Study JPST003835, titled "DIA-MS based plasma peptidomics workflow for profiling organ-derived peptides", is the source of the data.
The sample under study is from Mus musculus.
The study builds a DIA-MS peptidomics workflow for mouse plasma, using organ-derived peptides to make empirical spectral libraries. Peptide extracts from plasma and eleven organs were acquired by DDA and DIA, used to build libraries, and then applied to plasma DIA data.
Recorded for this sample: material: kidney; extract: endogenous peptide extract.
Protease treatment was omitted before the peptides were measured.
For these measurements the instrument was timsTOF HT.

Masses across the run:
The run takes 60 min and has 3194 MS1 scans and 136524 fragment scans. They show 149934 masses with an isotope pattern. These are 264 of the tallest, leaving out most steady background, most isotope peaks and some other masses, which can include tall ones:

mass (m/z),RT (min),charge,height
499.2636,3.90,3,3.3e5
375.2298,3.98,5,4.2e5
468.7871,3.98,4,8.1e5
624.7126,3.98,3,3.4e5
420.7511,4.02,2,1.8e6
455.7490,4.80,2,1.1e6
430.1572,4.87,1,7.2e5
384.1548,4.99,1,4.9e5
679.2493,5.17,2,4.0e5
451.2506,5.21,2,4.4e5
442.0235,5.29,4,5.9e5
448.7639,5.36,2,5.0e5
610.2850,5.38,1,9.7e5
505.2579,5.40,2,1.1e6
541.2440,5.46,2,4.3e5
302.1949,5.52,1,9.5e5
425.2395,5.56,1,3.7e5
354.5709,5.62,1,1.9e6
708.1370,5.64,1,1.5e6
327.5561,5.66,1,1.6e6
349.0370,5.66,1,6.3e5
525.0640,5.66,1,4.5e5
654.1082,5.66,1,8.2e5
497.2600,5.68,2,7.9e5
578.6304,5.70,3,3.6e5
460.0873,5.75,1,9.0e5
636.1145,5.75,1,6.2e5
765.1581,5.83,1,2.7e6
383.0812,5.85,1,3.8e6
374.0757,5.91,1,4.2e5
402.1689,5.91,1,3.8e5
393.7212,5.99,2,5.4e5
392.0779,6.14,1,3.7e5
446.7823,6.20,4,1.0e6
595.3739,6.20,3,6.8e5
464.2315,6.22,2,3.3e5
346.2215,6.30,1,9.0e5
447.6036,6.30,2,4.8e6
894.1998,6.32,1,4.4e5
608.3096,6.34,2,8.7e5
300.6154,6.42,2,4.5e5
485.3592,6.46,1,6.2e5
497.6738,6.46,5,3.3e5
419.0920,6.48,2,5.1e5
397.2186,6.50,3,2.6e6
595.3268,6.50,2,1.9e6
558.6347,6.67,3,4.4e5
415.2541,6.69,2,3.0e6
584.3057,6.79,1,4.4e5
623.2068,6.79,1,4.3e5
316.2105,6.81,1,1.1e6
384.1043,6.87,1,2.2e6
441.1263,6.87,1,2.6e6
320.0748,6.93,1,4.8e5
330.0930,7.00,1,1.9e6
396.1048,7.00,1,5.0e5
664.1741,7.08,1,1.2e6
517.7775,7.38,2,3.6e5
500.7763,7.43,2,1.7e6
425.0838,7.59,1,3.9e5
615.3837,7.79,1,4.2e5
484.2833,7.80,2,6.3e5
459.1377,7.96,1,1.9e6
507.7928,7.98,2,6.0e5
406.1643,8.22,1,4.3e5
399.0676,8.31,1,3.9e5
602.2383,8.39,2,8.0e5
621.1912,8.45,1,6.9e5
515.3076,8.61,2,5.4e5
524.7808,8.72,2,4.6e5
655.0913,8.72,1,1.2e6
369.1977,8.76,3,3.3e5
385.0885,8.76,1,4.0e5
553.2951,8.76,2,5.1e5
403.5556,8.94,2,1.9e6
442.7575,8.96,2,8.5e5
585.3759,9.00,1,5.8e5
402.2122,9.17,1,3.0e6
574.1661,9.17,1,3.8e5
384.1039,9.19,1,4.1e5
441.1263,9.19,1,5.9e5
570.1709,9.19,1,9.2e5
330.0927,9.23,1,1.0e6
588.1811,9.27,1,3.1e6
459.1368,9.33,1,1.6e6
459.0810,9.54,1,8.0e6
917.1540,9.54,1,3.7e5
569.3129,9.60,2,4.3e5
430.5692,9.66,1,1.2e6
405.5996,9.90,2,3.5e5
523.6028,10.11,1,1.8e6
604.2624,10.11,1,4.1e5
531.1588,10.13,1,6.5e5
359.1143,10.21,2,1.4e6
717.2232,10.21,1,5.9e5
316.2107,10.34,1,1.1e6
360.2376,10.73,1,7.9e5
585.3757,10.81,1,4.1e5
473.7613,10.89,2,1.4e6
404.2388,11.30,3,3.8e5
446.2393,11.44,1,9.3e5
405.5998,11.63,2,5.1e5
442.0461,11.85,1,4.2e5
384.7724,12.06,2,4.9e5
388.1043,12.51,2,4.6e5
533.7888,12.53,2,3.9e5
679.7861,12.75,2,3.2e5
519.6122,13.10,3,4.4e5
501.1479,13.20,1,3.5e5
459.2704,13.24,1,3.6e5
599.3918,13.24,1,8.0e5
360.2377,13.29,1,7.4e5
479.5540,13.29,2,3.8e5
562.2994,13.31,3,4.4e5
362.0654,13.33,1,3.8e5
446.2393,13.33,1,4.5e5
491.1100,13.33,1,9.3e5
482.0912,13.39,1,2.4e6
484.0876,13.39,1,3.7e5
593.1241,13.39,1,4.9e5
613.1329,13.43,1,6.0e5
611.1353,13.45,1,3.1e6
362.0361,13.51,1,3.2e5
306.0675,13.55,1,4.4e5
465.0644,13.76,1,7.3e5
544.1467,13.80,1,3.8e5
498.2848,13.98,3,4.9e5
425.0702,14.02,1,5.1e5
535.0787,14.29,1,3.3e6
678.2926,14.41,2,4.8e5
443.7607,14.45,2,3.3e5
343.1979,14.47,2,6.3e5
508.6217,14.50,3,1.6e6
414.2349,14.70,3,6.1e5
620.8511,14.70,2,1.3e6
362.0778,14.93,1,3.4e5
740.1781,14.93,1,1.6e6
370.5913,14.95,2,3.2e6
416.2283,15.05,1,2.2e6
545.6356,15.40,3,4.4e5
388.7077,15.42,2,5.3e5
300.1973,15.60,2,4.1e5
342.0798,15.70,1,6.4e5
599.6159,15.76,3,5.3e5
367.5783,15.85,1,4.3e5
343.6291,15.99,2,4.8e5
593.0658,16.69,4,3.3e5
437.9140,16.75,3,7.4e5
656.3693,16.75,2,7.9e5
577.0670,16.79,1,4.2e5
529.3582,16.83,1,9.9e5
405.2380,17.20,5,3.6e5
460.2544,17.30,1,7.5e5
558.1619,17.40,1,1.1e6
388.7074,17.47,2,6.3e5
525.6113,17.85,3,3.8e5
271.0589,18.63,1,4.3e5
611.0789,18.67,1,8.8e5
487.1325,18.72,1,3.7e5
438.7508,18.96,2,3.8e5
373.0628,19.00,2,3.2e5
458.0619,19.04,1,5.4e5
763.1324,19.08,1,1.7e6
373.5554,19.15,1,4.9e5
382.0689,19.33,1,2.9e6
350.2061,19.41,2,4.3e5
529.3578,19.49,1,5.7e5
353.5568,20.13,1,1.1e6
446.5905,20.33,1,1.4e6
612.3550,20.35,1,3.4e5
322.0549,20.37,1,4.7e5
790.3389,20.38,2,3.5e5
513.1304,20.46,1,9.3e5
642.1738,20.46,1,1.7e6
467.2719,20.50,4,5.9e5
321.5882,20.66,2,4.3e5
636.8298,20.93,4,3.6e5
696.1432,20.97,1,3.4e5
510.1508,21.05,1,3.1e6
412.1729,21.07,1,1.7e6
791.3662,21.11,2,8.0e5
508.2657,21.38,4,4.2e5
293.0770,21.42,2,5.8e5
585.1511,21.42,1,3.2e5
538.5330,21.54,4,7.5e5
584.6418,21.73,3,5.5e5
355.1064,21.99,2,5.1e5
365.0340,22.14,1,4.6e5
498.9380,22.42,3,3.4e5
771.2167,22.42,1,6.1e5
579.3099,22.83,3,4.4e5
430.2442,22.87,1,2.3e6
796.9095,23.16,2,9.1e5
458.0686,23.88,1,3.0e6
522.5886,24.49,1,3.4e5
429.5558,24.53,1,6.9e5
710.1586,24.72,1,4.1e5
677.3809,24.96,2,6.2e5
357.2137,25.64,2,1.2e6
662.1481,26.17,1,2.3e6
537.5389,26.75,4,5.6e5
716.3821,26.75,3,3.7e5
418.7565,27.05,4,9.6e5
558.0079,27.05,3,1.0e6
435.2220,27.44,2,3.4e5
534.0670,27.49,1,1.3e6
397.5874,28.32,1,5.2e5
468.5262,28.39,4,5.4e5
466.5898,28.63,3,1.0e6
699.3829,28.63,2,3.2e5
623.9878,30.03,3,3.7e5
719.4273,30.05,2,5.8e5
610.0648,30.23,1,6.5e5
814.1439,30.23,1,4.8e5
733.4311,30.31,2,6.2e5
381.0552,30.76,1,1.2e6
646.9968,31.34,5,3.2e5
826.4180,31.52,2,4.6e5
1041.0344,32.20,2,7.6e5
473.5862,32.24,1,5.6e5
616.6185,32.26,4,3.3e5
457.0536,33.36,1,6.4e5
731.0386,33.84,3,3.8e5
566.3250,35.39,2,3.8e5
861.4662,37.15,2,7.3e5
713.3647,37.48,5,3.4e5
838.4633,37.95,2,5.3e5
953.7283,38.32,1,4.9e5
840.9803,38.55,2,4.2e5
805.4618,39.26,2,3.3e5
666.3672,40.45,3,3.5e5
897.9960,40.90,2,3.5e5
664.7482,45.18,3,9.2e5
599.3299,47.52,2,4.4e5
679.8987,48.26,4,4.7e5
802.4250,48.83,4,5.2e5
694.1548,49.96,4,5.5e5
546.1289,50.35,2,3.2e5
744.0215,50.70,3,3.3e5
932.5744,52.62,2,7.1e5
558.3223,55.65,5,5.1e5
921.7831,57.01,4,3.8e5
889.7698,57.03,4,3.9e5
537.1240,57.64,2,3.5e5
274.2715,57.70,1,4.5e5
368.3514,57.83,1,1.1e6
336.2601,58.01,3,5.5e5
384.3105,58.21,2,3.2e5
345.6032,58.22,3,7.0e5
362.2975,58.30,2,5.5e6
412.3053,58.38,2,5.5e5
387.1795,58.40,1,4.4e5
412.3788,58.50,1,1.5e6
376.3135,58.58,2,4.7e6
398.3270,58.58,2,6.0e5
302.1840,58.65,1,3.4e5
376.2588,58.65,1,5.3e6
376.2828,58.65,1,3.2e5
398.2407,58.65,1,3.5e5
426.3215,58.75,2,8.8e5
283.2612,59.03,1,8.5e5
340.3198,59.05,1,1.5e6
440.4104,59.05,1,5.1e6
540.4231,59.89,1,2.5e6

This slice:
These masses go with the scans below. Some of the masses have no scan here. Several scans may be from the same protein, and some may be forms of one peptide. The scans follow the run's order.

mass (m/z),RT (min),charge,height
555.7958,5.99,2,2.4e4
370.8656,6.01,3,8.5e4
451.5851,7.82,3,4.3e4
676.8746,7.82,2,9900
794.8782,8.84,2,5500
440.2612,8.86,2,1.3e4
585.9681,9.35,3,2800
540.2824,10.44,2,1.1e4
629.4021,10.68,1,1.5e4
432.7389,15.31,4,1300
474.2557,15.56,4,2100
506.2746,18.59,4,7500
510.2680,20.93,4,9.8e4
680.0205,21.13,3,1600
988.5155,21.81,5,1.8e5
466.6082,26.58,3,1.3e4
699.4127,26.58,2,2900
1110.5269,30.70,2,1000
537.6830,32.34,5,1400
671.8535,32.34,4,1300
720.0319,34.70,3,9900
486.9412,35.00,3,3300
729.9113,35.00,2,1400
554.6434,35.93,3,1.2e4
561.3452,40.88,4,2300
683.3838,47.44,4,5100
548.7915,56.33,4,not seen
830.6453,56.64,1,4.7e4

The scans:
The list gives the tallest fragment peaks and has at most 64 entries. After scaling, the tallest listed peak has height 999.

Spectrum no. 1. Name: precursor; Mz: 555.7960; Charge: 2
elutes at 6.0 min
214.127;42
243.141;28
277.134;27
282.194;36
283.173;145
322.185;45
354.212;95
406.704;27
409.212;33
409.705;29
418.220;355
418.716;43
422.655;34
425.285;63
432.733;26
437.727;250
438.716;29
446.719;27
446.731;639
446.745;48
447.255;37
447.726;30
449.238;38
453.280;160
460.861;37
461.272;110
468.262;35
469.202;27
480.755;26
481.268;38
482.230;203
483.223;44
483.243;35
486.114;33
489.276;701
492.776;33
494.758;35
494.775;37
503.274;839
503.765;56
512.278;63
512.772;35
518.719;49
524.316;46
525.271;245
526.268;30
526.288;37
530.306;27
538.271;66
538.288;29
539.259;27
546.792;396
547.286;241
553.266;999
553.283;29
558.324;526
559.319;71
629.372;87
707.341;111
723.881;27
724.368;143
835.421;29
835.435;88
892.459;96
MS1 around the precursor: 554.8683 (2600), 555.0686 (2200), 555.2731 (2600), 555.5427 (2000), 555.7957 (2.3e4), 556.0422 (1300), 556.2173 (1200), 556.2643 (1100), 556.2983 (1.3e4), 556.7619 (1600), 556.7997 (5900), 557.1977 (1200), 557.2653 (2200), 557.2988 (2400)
Sequence: GRMHAPGKGLS 99%
Protein: Small ribosomal subunit protein uS15 (Rps13, P62301)
Fragment annotation: 214.127 (b2+), 277.134 (b5++), 354.212 (int APGK), 409.212 (b8-H2O++), 409.705 (b8-NH3++), 418.220 (b8++), 437.727 (b9-H2O++), 446.731 (b9++), 449.238 (y9++), 453.280 (int PGKGL), 461.272 (y5+), 482.230 (b4+), 494.758 (b10-NH3++), 503.274 (b10++), 525.271 (a5+), 546.792 (p-H2O++), 547.286 (p-NH3++), 553.266 (b5+), 558.324 (y6+), 707.341 (b7+), 835.435 (b8+), 892.459 (b9+)

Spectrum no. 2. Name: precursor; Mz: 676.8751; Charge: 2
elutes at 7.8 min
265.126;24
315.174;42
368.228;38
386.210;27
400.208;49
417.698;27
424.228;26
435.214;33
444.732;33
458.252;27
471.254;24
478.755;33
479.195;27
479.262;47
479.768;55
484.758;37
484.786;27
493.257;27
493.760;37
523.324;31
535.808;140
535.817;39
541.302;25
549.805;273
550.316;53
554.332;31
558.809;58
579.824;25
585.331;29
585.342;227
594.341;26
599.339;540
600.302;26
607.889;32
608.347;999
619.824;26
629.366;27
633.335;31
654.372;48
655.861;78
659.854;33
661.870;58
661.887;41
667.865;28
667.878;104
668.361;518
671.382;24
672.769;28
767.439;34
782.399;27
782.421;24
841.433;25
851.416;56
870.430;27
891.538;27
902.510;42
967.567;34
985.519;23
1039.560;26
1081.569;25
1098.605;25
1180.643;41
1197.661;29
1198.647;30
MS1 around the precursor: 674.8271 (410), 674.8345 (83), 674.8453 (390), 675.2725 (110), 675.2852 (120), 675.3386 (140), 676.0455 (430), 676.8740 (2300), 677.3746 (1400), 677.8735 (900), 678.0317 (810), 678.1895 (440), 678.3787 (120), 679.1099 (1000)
Sequence: SARARAGESVLVH 99%
Protein: Quinone oxidoreductase (Cryz, P47199)
Fragment annotation: 315.174 (b3+), 368.228 (y3+), 386.210 (b4+), 400.208 (b8++), 435.214 (b9-NH3++), 484.758 (b10-NH3++), 493.257 (b10++), 549.805 (b11++), 554.332 (y5+), 599.339 (b12++), 667.865 (p-H2O++), 668.361 (p-NH3++), 782.399 (b8-NH3+), 985.519 (b10+), 1081.569 (b11-NH3+), 1098.605 (b11+), 1180.643 (b12-NH3+), 1197.661 (b12+)

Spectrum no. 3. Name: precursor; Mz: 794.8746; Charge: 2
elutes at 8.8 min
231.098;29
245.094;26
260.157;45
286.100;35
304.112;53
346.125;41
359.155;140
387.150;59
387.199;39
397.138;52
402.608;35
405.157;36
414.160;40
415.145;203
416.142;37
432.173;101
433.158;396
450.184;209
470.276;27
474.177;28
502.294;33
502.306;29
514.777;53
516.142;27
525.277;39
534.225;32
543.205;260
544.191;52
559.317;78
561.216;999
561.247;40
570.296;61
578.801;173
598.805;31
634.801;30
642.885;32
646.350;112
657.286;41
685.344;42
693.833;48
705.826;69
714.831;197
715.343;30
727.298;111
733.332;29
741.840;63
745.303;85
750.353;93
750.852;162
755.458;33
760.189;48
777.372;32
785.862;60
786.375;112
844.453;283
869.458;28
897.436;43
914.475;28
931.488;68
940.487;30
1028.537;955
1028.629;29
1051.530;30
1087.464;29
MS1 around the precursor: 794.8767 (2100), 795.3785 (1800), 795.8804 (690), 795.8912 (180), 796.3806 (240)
Sequence: SDTEQPSPTSGGGKVAA 99%
Protein: Eukaryotic translation initiation factor 4B (Eif4b, Q8BGD9)
Fragment annotation: 231.098 (int TE), 260.157 (y3+), 286.100 (b3-H2O+), 304.112 (b3+), 346.125 (int DTE), 359.155 (int TEQ), 415.145 (b4-H2O+), 433.158 (b4+), 502.294 (y6+), 514.777 (y12++), 543.205 (b5-H2O+), 544.191 (b5-NH3+), 559.317 (y7+), 561.216 (b5+), 570.296 (y13-NH3++), 578.801 (y13++), 634.801 (y14-NH3++), 646.350 (y8+), 685.344 (y15-NH3++), 693.833 (y15++), 705.826 (b15-H2O++), 714.831 (b15++), 727.298 (b7-H2O+), 741.840 (b16-NH3++), 745.303 (b7+), 750.353 (b16++), 750.852 (b16++ M+1), 785.862 (p-H2O++), 786.375 (p-NH3++), 844.453 (y10+), 914.475 (y11-NH3+), 931.488 (y11+), 1028.537 (y12+), 1087.464 (b11+)

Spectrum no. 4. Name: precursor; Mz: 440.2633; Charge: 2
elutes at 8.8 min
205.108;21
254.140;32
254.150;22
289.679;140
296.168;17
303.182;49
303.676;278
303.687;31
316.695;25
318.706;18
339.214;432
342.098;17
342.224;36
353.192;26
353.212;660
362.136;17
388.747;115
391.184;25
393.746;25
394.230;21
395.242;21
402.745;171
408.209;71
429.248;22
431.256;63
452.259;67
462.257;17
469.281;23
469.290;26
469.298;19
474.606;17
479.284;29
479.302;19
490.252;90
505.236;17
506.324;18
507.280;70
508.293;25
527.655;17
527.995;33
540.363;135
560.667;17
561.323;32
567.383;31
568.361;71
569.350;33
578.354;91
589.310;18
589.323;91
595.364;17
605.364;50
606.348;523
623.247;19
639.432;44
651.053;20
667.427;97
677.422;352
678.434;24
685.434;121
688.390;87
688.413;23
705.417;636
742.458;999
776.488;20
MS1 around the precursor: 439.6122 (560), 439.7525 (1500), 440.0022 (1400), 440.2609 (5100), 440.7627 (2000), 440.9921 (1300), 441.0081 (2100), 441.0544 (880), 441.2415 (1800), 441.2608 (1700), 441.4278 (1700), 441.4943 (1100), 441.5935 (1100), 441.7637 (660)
Sequence: HGGRVVVVG 99%
Protein: Quinone oxidoreductase (Cryz, P47199)
Fragment annotation: 254.140 (b5++), 303.676 (b6++), 353.212 (b7++), 391.184 (b4-NH3+), 393.746 (b8-H2O++), 394.230 (b8-NH3++), 402.745 (b8++), 408.209 (b4+), 431.256 (p-H2O++), 479.284 (a5+), 490.252 (b5-NH3+), 507.280 (b5+), 578.354 (a6+), 589.323 (b6-NH3+), 606.348 (b6+), 677.422 (a7+), 685.434 (y7+), 688.390 (b7-NH3+), 705.417 (b7+), 742.458 (y8+)

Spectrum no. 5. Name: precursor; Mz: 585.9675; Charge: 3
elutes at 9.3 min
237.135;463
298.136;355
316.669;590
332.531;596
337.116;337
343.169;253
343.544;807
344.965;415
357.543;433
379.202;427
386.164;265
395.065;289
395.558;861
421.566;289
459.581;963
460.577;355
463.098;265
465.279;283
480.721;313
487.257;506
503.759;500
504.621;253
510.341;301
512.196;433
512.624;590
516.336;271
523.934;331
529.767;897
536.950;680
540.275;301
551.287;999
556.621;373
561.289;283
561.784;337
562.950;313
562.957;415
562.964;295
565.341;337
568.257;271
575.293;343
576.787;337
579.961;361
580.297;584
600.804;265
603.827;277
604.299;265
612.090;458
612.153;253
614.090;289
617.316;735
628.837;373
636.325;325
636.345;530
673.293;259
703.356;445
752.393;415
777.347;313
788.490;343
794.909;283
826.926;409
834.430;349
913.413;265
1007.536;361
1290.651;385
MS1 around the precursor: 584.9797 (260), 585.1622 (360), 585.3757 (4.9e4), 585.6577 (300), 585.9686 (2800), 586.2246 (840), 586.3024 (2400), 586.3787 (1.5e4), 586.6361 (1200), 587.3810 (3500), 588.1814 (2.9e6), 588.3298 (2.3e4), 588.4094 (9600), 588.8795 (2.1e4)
Sequence: APEPKKPEENPASKFS 30% or anything else 70%
Protein: Eukaryotic translation initiation factor 4B (Eif4b, Q8BGD9), if the peptide is right
Fragment annotation: 298.136 (b3+), 503.759 (b9++), 579.961 (p-H2O+++), 580.297 (p-NH3+++), 600.804 (b11-NH3++), 617.316 (y11++), 636.325 (b12-NH3++), 636.345 (y6+), 752.393 (b14++), 834.430 (y15-NH3++)

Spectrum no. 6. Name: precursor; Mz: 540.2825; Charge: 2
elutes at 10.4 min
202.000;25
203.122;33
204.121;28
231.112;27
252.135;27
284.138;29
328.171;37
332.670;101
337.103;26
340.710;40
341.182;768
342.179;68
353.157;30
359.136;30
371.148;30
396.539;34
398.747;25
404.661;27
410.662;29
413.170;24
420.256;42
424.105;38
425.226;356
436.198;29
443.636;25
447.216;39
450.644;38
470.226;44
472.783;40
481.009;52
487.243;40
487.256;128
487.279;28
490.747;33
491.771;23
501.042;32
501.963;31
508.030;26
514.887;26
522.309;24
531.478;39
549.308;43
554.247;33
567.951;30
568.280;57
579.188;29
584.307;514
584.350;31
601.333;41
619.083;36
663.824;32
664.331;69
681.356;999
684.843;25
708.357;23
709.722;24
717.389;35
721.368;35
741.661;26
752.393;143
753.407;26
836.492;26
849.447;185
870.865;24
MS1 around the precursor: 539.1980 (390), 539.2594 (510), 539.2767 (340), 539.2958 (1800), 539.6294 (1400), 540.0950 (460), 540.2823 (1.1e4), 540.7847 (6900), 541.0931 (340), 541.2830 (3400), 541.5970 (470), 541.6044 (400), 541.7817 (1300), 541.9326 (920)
Sequence: VMPAPPPKEN 99%
Protein: Eukaryotic translation initiation factor 4B (Eif4b, Q8BGD9)
Fragment annotation: 203.122 (a2+), 284.138 (y5-NH3++), 328.171 (b3+), 332.670 (y6-NH3++), 341.182 (y6++), 425.226 (y8++), 470.226 (y4-NH3+), 487.256 (y4+), 490.747 (y9++), 584.307 (y5+), 664.331 (y6-NH3+), 681.356 (y6+), 752.393 (y7+), 849.447 (y8+)

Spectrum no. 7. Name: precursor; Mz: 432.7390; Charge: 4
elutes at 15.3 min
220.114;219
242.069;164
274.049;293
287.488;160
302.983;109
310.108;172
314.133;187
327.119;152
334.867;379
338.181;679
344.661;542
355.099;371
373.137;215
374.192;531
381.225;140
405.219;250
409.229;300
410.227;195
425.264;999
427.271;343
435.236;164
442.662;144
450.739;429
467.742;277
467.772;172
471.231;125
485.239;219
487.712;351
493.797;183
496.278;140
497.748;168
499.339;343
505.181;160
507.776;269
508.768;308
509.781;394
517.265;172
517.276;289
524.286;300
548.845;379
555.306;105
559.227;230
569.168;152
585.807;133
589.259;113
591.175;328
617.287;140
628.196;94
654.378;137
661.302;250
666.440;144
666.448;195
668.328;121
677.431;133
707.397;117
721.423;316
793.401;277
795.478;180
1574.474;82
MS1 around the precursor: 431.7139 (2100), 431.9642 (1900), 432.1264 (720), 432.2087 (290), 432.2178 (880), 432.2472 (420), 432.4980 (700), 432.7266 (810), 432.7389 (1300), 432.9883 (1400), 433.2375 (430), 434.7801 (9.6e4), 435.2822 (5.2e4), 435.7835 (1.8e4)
Sequence: HLSPFVDHEKIHRL 90%
Protein: Isopentenyl-diphosphate Delta-isomerase 1 (Idi1, P58044)
Fragment annotation: 338.181 (b3+), 425.264 (y3+), 435.236 (b4+), 524.286 (y8++), 666.440 (y5+), 795.478 (y6+)

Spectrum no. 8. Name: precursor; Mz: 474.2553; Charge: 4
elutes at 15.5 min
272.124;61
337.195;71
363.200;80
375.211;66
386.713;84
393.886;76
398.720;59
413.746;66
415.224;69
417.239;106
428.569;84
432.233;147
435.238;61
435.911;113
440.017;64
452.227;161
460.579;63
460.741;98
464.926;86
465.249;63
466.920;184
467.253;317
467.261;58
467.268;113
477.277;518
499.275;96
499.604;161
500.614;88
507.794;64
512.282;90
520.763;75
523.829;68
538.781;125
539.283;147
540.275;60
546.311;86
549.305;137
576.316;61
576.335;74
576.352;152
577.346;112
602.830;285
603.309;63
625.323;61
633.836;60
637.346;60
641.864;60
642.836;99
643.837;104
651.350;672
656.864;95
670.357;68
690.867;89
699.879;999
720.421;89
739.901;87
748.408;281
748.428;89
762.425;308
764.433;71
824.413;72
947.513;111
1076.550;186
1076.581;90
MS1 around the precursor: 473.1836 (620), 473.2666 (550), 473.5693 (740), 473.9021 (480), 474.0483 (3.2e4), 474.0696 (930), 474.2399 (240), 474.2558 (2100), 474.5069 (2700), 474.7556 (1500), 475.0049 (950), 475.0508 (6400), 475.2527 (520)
Sequence: VMPAPPPKENAWVKRSS 99%
Protein: Eukaryotic translation initiation factor 4B (Eif4b, Q8BGD9)
Fragment annotation: 417.239 (y7++), 465.249 (b9-H2O++), 466.920 (y12+++), 477.277 (y4+), 499.275 (y13+++), 538.781 (y9++), 539.283 (y9++ M+1), 549.305 (int PPPKE), 576.352 (y5+), 602.830 (y10++), 642.836 (y11-NH3++), 651.350 (y11++), 690.867 (y12-H2O++), 699.879 (y12++), 739.901 (y13-NH3++), 748.408 (y13++), 762.425 (y6+), 947.513 (b9+), 1076.550 (y9+)

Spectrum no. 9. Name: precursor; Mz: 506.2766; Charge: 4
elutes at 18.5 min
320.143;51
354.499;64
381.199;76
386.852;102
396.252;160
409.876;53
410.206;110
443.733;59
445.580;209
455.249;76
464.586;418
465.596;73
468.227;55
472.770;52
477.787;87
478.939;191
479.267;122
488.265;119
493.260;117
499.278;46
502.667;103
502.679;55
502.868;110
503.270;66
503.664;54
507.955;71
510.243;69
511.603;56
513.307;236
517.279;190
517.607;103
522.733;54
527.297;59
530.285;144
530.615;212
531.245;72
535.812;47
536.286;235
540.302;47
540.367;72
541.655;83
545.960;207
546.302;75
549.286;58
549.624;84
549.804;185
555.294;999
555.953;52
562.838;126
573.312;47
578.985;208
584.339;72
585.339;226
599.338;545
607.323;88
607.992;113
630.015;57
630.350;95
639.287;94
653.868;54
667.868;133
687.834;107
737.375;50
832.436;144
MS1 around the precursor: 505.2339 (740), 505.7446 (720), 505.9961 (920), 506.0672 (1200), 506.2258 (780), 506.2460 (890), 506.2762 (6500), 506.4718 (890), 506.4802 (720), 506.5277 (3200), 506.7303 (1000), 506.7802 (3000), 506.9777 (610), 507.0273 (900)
Against scan 2, the neutral mass is about 669.34 Da heavier. Shared peaks include scan 2's b10++, b11++ and b12++.
Sequence: SARARAGESVLVHGASGGVGLA 99%
Protein: Quinone oxidoreductase (Cryz, P47199)
Fragment annotation: 443.733 (b9++), 445.580 (b13+++), 464.586 (b14+++), 488.265 (b15+++), 493.260 (b10++), 517.279 (b16+++), 536.286 (b17+++), 546.302 (y18+++), 549.804 (b11++), 555.294 (b18+++), 599.338 (b12++), 607.323 (b20+++), 667.868 (b13++), 832.436 (b18++)

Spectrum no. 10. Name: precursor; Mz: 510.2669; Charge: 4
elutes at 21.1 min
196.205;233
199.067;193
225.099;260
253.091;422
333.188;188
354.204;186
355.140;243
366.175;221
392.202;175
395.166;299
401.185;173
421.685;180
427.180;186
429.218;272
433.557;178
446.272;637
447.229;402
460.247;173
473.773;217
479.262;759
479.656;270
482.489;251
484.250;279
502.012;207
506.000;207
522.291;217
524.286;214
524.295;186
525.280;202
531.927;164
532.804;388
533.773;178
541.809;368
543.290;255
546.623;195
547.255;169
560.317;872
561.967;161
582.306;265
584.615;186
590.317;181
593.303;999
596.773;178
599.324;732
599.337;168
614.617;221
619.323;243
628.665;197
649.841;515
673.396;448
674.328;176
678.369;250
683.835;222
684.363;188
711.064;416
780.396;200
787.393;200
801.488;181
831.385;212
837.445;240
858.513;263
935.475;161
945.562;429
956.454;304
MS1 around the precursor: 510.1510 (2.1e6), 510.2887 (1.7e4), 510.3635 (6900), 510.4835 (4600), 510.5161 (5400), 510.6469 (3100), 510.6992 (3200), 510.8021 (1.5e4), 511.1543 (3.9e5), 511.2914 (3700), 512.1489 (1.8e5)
Sequence: HVELNFTDHSGKINGTRL 99%
Protein: Sodium-coupled monocarboxylate transporter 1 (Slc5a8, Q8BYF6)
Fragment annotation: 225.099 (int HS), 253.091 (int DH), 366.175 (b3+), 429.218 (int NGTR), 433.557 (y12+++), 446.272 (y4+), 479.262 (b4+), 532.804 (y10-H2O++), 541.809 (y10++), 543.290 (y5-NH3+), 547.255 (b9++), 560.317 (y5+), 590.317 (y11-H2O++), 593.303 (b5+), 599.324 (y11++), 649.841 (y12++), 673.396 (y6+), 674.328 (b12-H2O++), 780.396 (y14++), 801.488 (y7+), 858.513 (y8+), 945.562 (y9+), 956.454 (b8+)

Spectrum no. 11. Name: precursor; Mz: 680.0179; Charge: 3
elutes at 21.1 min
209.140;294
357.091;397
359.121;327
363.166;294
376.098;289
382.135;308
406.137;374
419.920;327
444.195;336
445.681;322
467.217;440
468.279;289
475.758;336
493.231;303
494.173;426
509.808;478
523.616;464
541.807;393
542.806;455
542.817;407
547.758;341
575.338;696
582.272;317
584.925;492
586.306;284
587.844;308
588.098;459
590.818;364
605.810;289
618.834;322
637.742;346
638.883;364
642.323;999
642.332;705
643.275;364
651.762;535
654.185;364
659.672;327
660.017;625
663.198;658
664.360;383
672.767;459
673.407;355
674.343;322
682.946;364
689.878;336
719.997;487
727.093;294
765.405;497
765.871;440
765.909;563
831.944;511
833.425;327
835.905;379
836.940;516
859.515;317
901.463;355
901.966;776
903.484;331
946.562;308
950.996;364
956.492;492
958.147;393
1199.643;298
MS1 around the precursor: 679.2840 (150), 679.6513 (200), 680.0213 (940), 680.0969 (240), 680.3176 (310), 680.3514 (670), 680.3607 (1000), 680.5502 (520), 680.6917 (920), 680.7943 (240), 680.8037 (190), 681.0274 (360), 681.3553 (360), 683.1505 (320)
Sequence: HVELNFTDHSGKINGTRL 90%
Protein: Sodium-coupled monocarboxylate transporter 1 (Slc5a8, Q8BYF6)
Fragment annotation: 209.140 (a2+), 541.807 (y10++), 674.343 (p-NH3+++), 836.940 (y15++), 901.463 (y16++), 950.996 (y17++)

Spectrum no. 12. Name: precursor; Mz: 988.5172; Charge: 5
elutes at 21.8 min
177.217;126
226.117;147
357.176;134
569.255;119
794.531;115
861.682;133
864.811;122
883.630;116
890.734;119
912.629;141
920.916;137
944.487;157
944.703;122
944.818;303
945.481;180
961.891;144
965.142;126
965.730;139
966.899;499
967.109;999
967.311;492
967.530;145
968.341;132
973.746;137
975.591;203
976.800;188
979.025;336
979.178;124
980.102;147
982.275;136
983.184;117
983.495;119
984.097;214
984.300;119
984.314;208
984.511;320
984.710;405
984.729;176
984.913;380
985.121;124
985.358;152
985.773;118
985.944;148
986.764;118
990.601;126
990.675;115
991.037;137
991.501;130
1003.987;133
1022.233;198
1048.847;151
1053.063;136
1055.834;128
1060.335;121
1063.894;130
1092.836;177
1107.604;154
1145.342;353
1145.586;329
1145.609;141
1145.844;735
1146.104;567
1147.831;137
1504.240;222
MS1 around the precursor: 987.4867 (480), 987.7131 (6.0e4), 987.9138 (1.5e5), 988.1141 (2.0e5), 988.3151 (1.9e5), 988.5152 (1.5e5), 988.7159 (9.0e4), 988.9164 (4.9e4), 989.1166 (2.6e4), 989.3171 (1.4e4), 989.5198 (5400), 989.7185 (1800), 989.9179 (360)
Sequence: none found

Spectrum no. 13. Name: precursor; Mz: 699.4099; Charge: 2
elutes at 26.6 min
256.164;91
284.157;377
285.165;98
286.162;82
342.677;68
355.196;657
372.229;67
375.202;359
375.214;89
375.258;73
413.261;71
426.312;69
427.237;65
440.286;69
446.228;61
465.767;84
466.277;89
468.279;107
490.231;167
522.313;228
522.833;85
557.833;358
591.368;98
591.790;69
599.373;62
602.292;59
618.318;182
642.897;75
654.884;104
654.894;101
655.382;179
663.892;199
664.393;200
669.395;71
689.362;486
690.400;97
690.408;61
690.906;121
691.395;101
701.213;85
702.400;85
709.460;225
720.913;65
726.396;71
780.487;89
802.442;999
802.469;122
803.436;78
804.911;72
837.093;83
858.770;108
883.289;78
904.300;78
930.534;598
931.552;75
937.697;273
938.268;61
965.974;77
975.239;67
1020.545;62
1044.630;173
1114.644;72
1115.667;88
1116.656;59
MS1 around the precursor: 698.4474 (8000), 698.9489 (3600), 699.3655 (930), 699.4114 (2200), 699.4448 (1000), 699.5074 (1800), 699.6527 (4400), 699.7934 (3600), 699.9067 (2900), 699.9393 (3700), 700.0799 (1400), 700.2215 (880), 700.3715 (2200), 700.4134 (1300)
Sequence: (+42.01)-AGIAIKLAKDREA 99%
Protein: Calpain-2 catalytic subunit (Capn2, O08529)
Fragment annotation: 256.164 (a3+), 284.157 (b3+), 355.196 (b4+), 375.202 (y3+), 440.286 (a5+), 465.767 (y8++), 468.279 (b5+), 490.231 (y4+), 522.313 (y9++), 557.833 (y10++), 618.318 (y5+), 642.897 (y12++), 654.884 (b12++), 689.362 (y6+), 690.400 (p-H2O++), 690.906 (p-NH3++), 709.460 (b7+), 780.487 (b8+), 802.442 (y7+), 930.534 (y8+), 1114.644 (y10+)

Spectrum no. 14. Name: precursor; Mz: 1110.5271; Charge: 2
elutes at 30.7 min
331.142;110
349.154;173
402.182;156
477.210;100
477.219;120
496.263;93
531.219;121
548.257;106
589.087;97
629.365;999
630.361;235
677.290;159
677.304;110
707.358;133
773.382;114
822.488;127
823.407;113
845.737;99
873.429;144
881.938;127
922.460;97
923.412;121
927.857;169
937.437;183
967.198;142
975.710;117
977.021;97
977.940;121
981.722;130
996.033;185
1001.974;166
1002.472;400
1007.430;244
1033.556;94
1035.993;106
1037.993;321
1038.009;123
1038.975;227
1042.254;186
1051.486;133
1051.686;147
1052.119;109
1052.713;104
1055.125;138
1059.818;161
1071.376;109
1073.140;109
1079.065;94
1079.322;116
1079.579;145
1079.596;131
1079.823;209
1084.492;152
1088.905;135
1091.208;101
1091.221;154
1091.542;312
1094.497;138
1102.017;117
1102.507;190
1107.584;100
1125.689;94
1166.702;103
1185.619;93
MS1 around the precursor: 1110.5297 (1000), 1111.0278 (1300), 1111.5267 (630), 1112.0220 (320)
Sequence: KISQTAPEWTAQAMEAQMAQ 90%
Protein: COP9 signalosome complex subunit 4 (Cops4, O88544)
Fragment annotation: 331.142 (y3-H2O+), 349.154 (y3+), 402.182 (int AQAM), 477.210 (y4+), 531.219 (y5-NH3+), 548.257 (y5+), 629.365 (b6+), 677.290 (y6+), 1001.974 (b18++), 1007.430 (y9+), 1102.017 (p-NH3++)

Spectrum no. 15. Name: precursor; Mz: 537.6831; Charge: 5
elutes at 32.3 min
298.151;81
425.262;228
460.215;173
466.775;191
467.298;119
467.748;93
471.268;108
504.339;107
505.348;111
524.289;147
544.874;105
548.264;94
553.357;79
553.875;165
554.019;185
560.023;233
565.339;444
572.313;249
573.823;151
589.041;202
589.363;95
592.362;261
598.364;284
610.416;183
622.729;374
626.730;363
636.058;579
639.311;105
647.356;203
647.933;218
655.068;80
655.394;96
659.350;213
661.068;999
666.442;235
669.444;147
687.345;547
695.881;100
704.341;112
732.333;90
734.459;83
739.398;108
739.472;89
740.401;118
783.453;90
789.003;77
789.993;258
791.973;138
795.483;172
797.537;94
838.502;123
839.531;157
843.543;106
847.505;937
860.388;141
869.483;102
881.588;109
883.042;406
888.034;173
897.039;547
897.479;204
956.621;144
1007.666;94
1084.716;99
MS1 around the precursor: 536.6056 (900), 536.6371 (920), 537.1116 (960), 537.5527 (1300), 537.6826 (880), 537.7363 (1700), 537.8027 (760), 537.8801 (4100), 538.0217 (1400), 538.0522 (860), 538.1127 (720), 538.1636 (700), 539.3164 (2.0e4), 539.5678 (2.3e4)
Relative to scan 7, this peptide measures about 956.45 Da heavier. Recurring here: scan 7's y3+, y5+, y6+ and y8++.
Sequence: KWWDNLNHLSPFVDHEKIHRL 90%
Protein: Isopentenyl-diphosphate Delta-isomerase 1 (Idi1, P58044)
Fragment annotation: 298.151 (b2-NH3+), 425.262 (y3+), 466.775 (y7++), 524.289 (y8++), 573.823 (y9++), 639.311 (b10-NH3++), 647.356 (y10++), 666.442 (y5+), 687.345 (b11-H2O++), 695.881 (y11++), 739.398 (y12++), 795.483 (y6+)

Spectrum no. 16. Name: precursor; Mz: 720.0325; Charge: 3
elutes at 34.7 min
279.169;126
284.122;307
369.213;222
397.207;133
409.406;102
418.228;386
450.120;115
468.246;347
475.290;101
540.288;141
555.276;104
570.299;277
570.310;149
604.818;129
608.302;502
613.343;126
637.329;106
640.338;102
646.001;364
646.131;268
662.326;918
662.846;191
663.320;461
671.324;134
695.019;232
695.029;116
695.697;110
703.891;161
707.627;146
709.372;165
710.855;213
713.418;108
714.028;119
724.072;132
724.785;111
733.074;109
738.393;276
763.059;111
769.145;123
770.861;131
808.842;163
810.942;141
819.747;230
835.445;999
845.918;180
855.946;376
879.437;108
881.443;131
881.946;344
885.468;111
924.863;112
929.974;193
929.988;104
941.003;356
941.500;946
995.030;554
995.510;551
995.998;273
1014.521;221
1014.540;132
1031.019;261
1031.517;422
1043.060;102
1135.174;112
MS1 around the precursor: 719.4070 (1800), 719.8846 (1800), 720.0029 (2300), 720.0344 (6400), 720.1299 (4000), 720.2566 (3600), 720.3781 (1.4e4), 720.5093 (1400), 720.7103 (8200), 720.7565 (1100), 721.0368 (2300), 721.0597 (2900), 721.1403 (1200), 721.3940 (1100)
Sequence: PADLASEGPKLEDPPAPHLFG 99%
Protein: Leucine zipper putative tumor suppressor 3 (Lzts3, A2AHG0)
Fragment annotation: 284.122 (b3+), 369.213 (a4+), 397.207 (b4+), 418.228 (y8++), 468.246 (b5+), 540.288 (b11++), 555.276 (b6+), 570.299 (y5+), 604.818 (b12++), 613.343 (int PPAPHL), 662.326 (b13++), 709.372 (y13++), 710.855 (b14++), 714.028 (p-H2O+++), 738.393 (y7+), 835.445 (y8+), 845.918 (y16++), 881.443 (y17++), 995.510 (y19++), 1031.019 (y20++), 1031.517 (y20++ M+1)

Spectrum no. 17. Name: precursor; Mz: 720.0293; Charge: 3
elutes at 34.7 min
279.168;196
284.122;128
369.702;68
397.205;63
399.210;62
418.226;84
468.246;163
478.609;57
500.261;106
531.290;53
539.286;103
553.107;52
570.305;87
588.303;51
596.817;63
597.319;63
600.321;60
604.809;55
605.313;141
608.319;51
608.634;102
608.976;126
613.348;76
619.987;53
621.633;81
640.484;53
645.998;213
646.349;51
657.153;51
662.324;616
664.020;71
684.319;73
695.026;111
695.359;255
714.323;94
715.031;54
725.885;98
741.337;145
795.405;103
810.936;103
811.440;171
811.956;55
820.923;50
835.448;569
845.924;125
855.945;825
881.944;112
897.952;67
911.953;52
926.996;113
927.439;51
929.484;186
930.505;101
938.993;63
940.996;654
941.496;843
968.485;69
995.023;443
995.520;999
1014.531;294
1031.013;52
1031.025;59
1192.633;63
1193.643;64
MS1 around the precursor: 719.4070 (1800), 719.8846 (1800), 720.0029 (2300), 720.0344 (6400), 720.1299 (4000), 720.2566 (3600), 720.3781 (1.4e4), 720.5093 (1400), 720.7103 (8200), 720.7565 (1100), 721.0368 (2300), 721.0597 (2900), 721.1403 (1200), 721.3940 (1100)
The same precursor as scan 16 and at about the same time. Recurring here: scan 16's b5+, b12++, b13++, y5+, y8+, y8++, y16++ and y20++.
Sequence: PADLASEGPKLEDPPAPHLFG 99%
Protein: Leucine zipper putative tumor suppressor 3 (Lzts3, A2AHG0)
Fragment annotation: 284.122 (b3+), 369.702 (y7++), 397.205 (b4+), 418.226 (y8++), 468.246 (b5+), 500.261 (int PPAPH), 531.290 (b11-H2O++), 570.305 (y5+), 604.809 (b12++), 613.348 (int PPAPHL), 662.324 (b13++), 684.319 (b7+), 741.337 (b8+), 835.448 (y8+), 845.924 (y16++), 911.953 (b18++), 929.484 (y18-NH3++), 968.485 (b19++), 1031.013 (y20++)

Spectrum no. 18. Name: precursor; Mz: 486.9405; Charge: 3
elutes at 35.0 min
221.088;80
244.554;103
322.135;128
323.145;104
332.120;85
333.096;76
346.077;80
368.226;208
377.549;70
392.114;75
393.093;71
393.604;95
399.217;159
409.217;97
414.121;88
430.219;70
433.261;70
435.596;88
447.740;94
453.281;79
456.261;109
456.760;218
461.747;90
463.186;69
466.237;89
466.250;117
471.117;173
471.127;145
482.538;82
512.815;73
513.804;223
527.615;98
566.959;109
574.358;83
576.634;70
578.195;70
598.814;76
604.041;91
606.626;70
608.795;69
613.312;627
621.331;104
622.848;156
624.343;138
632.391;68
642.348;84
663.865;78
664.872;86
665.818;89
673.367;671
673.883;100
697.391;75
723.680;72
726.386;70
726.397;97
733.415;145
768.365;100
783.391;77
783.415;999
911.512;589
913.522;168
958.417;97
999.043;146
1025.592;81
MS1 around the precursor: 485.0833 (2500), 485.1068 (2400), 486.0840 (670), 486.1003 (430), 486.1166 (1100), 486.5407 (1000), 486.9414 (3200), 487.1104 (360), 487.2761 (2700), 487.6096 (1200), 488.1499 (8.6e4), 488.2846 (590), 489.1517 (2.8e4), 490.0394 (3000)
Sequence: LTGYIKGIFGFRS 99%
Protein: Signal recognition particle subunit SRP68 (Srp68, Q8BMA6)
Fragment annotation: 409.217 (y3+), 447.740 (y8-NH3++), 456.261 (y8++), 466.237 (y4+), 613.312 (y5+), 622.848 (y11++), 673.367 (y12++), 726.397 (y6+), 733.415 (b7+), 783.415 (y7+), 911.512 (y8+)

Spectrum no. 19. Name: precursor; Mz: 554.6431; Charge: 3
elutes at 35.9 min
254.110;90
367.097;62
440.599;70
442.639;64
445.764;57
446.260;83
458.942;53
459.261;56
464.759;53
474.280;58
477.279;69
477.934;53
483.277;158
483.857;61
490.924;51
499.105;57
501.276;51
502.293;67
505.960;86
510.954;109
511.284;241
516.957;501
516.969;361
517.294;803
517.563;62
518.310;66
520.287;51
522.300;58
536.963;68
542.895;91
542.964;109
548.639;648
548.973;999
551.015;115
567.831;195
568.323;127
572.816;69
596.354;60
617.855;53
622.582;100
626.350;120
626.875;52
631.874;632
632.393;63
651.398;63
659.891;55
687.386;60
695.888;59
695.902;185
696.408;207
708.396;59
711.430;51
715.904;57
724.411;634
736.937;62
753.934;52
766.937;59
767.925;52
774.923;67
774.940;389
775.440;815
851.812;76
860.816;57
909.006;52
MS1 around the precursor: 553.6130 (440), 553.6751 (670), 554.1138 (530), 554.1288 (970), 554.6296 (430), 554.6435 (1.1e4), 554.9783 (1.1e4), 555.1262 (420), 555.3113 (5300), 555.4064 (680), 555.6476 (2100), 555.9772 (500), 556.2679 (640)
Sequence: (+42.01)-ATGQKLMRAIRVFE 99%
Protein: Quinone oxidoreductase (Cryz, P47199)
Fragment annotation: 254.110 (b3-H2O+), 445.764 (y7++), 464.759 (b8++), 483.277 (y12+++), 511.284 (y8++), 516.957 (y13+++), 517.294 (y13+++ M+1), 548.639 (p-H2O+++), 548.973 (p-NH3+++), 567.831 (y9++), 626.350 (b11-NH3++), 631.874 (y10++), 687.386 (y11-NH3++), 695.902 (y11++), 696.408 (y11++ M+1), 715.904 (y12-NH3++), 724.411 (y12++), 774.940 (y13++)

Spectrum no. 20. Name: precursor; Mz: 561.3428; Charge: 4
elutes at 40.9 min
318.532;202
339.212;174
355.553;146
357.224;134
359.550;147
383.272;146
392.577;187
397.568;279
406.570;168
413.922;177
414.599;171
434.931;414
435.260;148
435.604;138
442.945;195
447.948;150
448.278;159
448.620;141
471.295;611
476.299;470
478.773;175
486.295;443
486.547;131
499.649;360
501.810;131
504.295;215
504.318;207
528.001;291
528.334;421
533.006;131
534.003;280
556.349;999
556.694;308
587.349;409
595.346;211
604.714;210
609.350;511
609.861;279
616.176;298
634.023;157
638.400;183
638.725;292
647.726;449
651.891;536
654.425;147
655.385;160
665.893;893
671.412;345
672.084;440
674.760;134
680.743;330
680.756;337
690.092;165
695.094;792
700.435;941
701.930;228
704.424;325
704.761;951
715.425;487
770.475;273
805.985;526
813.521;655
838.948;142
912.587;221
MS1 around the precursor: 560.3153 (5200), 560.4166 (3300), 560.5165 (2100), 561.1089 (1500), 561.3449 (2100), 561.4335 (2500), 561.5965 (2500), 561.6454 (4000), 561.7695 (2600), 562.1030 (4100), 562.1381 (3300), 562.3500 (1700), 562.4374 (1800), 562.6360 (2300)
Sequence: RVTFKANRPFLVLIREVAL 99%
Protein: Antithrombin-III (Serpinc1, P32261)
Fragment annotation: 339.212 (b3-H2O+), 357.224 (b3+), 406.570 (b10+++), 448.278 (y8-NH3++), 476.299 (a4+), 478.773 (b8-NH3++), 504.295 (b4+), 587.349 (y5+), 604.714 (b15+++), 609.350 (b10++), 647.726 (b16+++), 665.893 (b11++), 680.743 (b17+++), 700.435 (y6+), 704.424 (b18+++), 715.425 (b12++), 770.475 (y13++), 805.985 (y14++), 813.521 (y7+), 912.587 (y8+)

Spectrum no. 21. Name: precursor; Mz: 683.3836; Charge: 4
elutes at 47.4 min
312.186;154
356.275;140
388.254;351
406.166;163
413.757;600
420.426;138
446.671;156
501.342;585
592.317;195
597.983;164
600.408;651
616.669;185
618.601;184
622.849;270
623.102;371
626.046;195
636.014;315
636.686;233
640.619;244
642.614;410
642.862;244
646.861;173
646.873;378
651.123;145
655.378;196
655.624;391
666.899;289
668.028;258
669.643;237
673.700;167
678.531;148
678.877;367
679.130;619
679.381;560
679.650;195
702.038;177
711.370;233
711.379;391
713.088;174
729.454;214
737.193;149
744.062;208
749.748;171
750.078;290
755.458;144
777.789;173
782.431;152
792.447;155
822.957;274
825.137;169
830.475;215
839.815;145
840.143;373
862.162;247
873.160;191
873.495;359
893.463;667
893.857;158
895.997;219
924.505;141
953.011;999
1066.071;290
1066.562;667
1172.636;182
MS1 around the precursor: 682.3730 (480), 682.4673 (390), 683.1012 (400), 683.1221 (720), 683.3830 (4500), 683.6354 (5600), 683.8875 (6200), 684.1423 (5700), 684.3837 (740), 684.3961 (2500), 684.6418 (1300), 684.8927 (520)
Sequence: (+42.01)-ATGQKLMRAIRVFEFGGPEVLKLQ 90%
Protein: Quinone oxidoreductase (Cryz, P47199)
Fragment annotation: 388.254 (y3+), 413.757 (y7++), 501.342 (y4+), 600.408 (y5+), 616.669 (b16+++), 668.028 (b18+++), 678.877 (p-H2O++++), 679.130 (p-NH3++++), 679.381 (p-NH3++++ M+1), 729.454 (y6+), 744.062 (b20+++), 777.789 (y20+++), 862.162 (b23+++), 873.160 (y23+++), 873.495 (y23+++ M+1), 895.997 (b15++), 924.505 (b16++), 953.011 (b17++), 1066.071 (b19++)

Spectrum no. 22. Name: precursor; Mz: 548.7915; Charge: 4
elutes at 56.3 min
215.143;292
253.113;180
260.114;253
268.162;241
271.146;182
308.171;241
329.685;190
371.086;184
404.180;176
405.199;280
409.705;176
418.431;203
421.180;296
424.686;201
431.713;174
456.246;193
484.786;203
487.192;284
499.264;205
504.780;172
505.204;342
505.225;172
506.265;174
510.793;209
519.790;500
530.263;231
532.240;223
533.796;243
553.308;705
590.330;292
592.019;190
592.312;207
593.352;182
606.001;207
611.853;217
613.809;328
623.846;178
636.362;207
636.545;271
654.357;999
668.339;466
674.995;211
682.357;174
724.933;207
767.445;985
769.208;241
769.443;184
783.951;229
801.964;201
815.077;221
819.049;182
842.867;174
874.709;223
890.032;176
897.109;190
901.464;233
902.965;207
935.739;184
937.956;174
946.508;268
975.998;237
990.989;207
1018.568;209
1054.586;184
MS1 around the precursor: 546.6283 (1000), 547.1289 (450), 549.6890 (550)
Sequence: no peptide assigned

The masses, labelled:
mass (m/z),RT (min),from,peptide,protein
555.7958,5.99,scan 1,GRMHAPGKGLS,Rps13
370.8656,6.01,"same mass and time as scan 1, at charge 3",GRMHAPGKGLS,Rps13
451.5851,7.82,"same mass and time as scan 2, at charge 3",SARARAGESVLVH,Cryz
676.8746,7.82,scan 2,SARARAGESVLVH,Cryz
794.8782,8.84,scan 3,SDTEQPSPTSGGGKVAA,Eif4b
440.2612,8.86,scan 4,HGGRVVVVG,Cryz
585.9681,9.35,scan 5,APEPKKPEENPASKFS (only a guess),"Eif4b, if the peptide is right"
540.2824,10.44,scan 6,VMPAPPPKEN,Eif4b
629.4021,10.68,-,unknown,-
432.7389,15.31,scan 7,HLSPFVDHEKIHRL,Idi1
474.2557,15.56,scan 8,VMPAPPPKENAWVKRSS,Eif4b
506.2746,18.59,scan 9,SARARAGESVLVHGASGGVGLA,Cryz
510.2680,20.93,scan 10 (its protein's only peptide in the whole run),HVELNFTDHSGKINGTRL,Slc5a8 (rests on one peptide)
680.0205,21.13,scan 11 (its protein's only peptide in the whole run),HVELNFTDHSGKINGTRL,Slc5a8 (rests on one peptide)
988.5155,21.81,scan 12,unknown,-
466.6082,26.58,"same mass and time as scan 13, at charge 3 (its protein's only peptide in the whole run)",(+42.01)-AGIAIKLAKDREA,Capn2 (rests on one peptide)
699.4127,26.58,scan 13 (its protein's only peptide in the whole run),(+42.01)-AGIAIKLAKDREA,Capn2 (rests on one peptide)
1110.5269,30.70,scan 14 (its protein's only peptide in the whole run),KISQTAPEWTAQAMEAQMAQ,Cops4 (rests on one peptide)
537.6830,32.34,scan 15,KWWDNLNHLSPFVDHEKIHRL,Idi1
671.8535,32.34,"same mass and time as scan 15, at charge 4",KWWDNLNHLSPFVDHEKIHRL,Idi1
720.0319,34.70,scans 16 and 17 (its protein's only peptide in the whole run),PADLASEGPKLEDPPAPHLFG,Lzts3 (rests on one peptide)
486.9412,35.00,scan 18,LTGYIKGIFGFRS,Srp68
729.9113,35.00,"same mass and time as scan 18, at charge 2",LTGYIKGIFGFRS,Srp68
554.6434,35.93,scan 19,(+42.01)-ATGQKLMRAIRVFE,Cryz
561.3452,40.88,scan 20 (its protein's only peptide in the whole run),RVTFKANRPFLVLIREVAL,Serpinc1 (rests on one peptide)
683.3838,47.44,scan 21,(+42.01)-ATGQKLMRAIRVFEFGGPEVLKLQ,Cryz
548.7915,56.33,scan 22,unknown,-
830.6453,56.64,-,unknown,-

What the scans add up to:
- Scans 2, 4, 9, 19 and 21: 5 peptides of Quinone oxidoreductase (Cryz, P47199). These scans cover residues 2-25, 143-164 and 241-249 of its 331 residues.
- Scans 3, 6 and 8: 3 peptides of Eukaryotic translation initiation factor 4B (Eif4b, Q8BGD9). These scans cover residues 473-489 and 498-514 of its 611 residues. Scan 5 may belong here too.
- Scans 7 and 15: 2 peptides of Isopentenyl-diphosphate Delta-isomerase 1 (Idi1, P58044). These scans cover residues 207-227 of its 227 residues.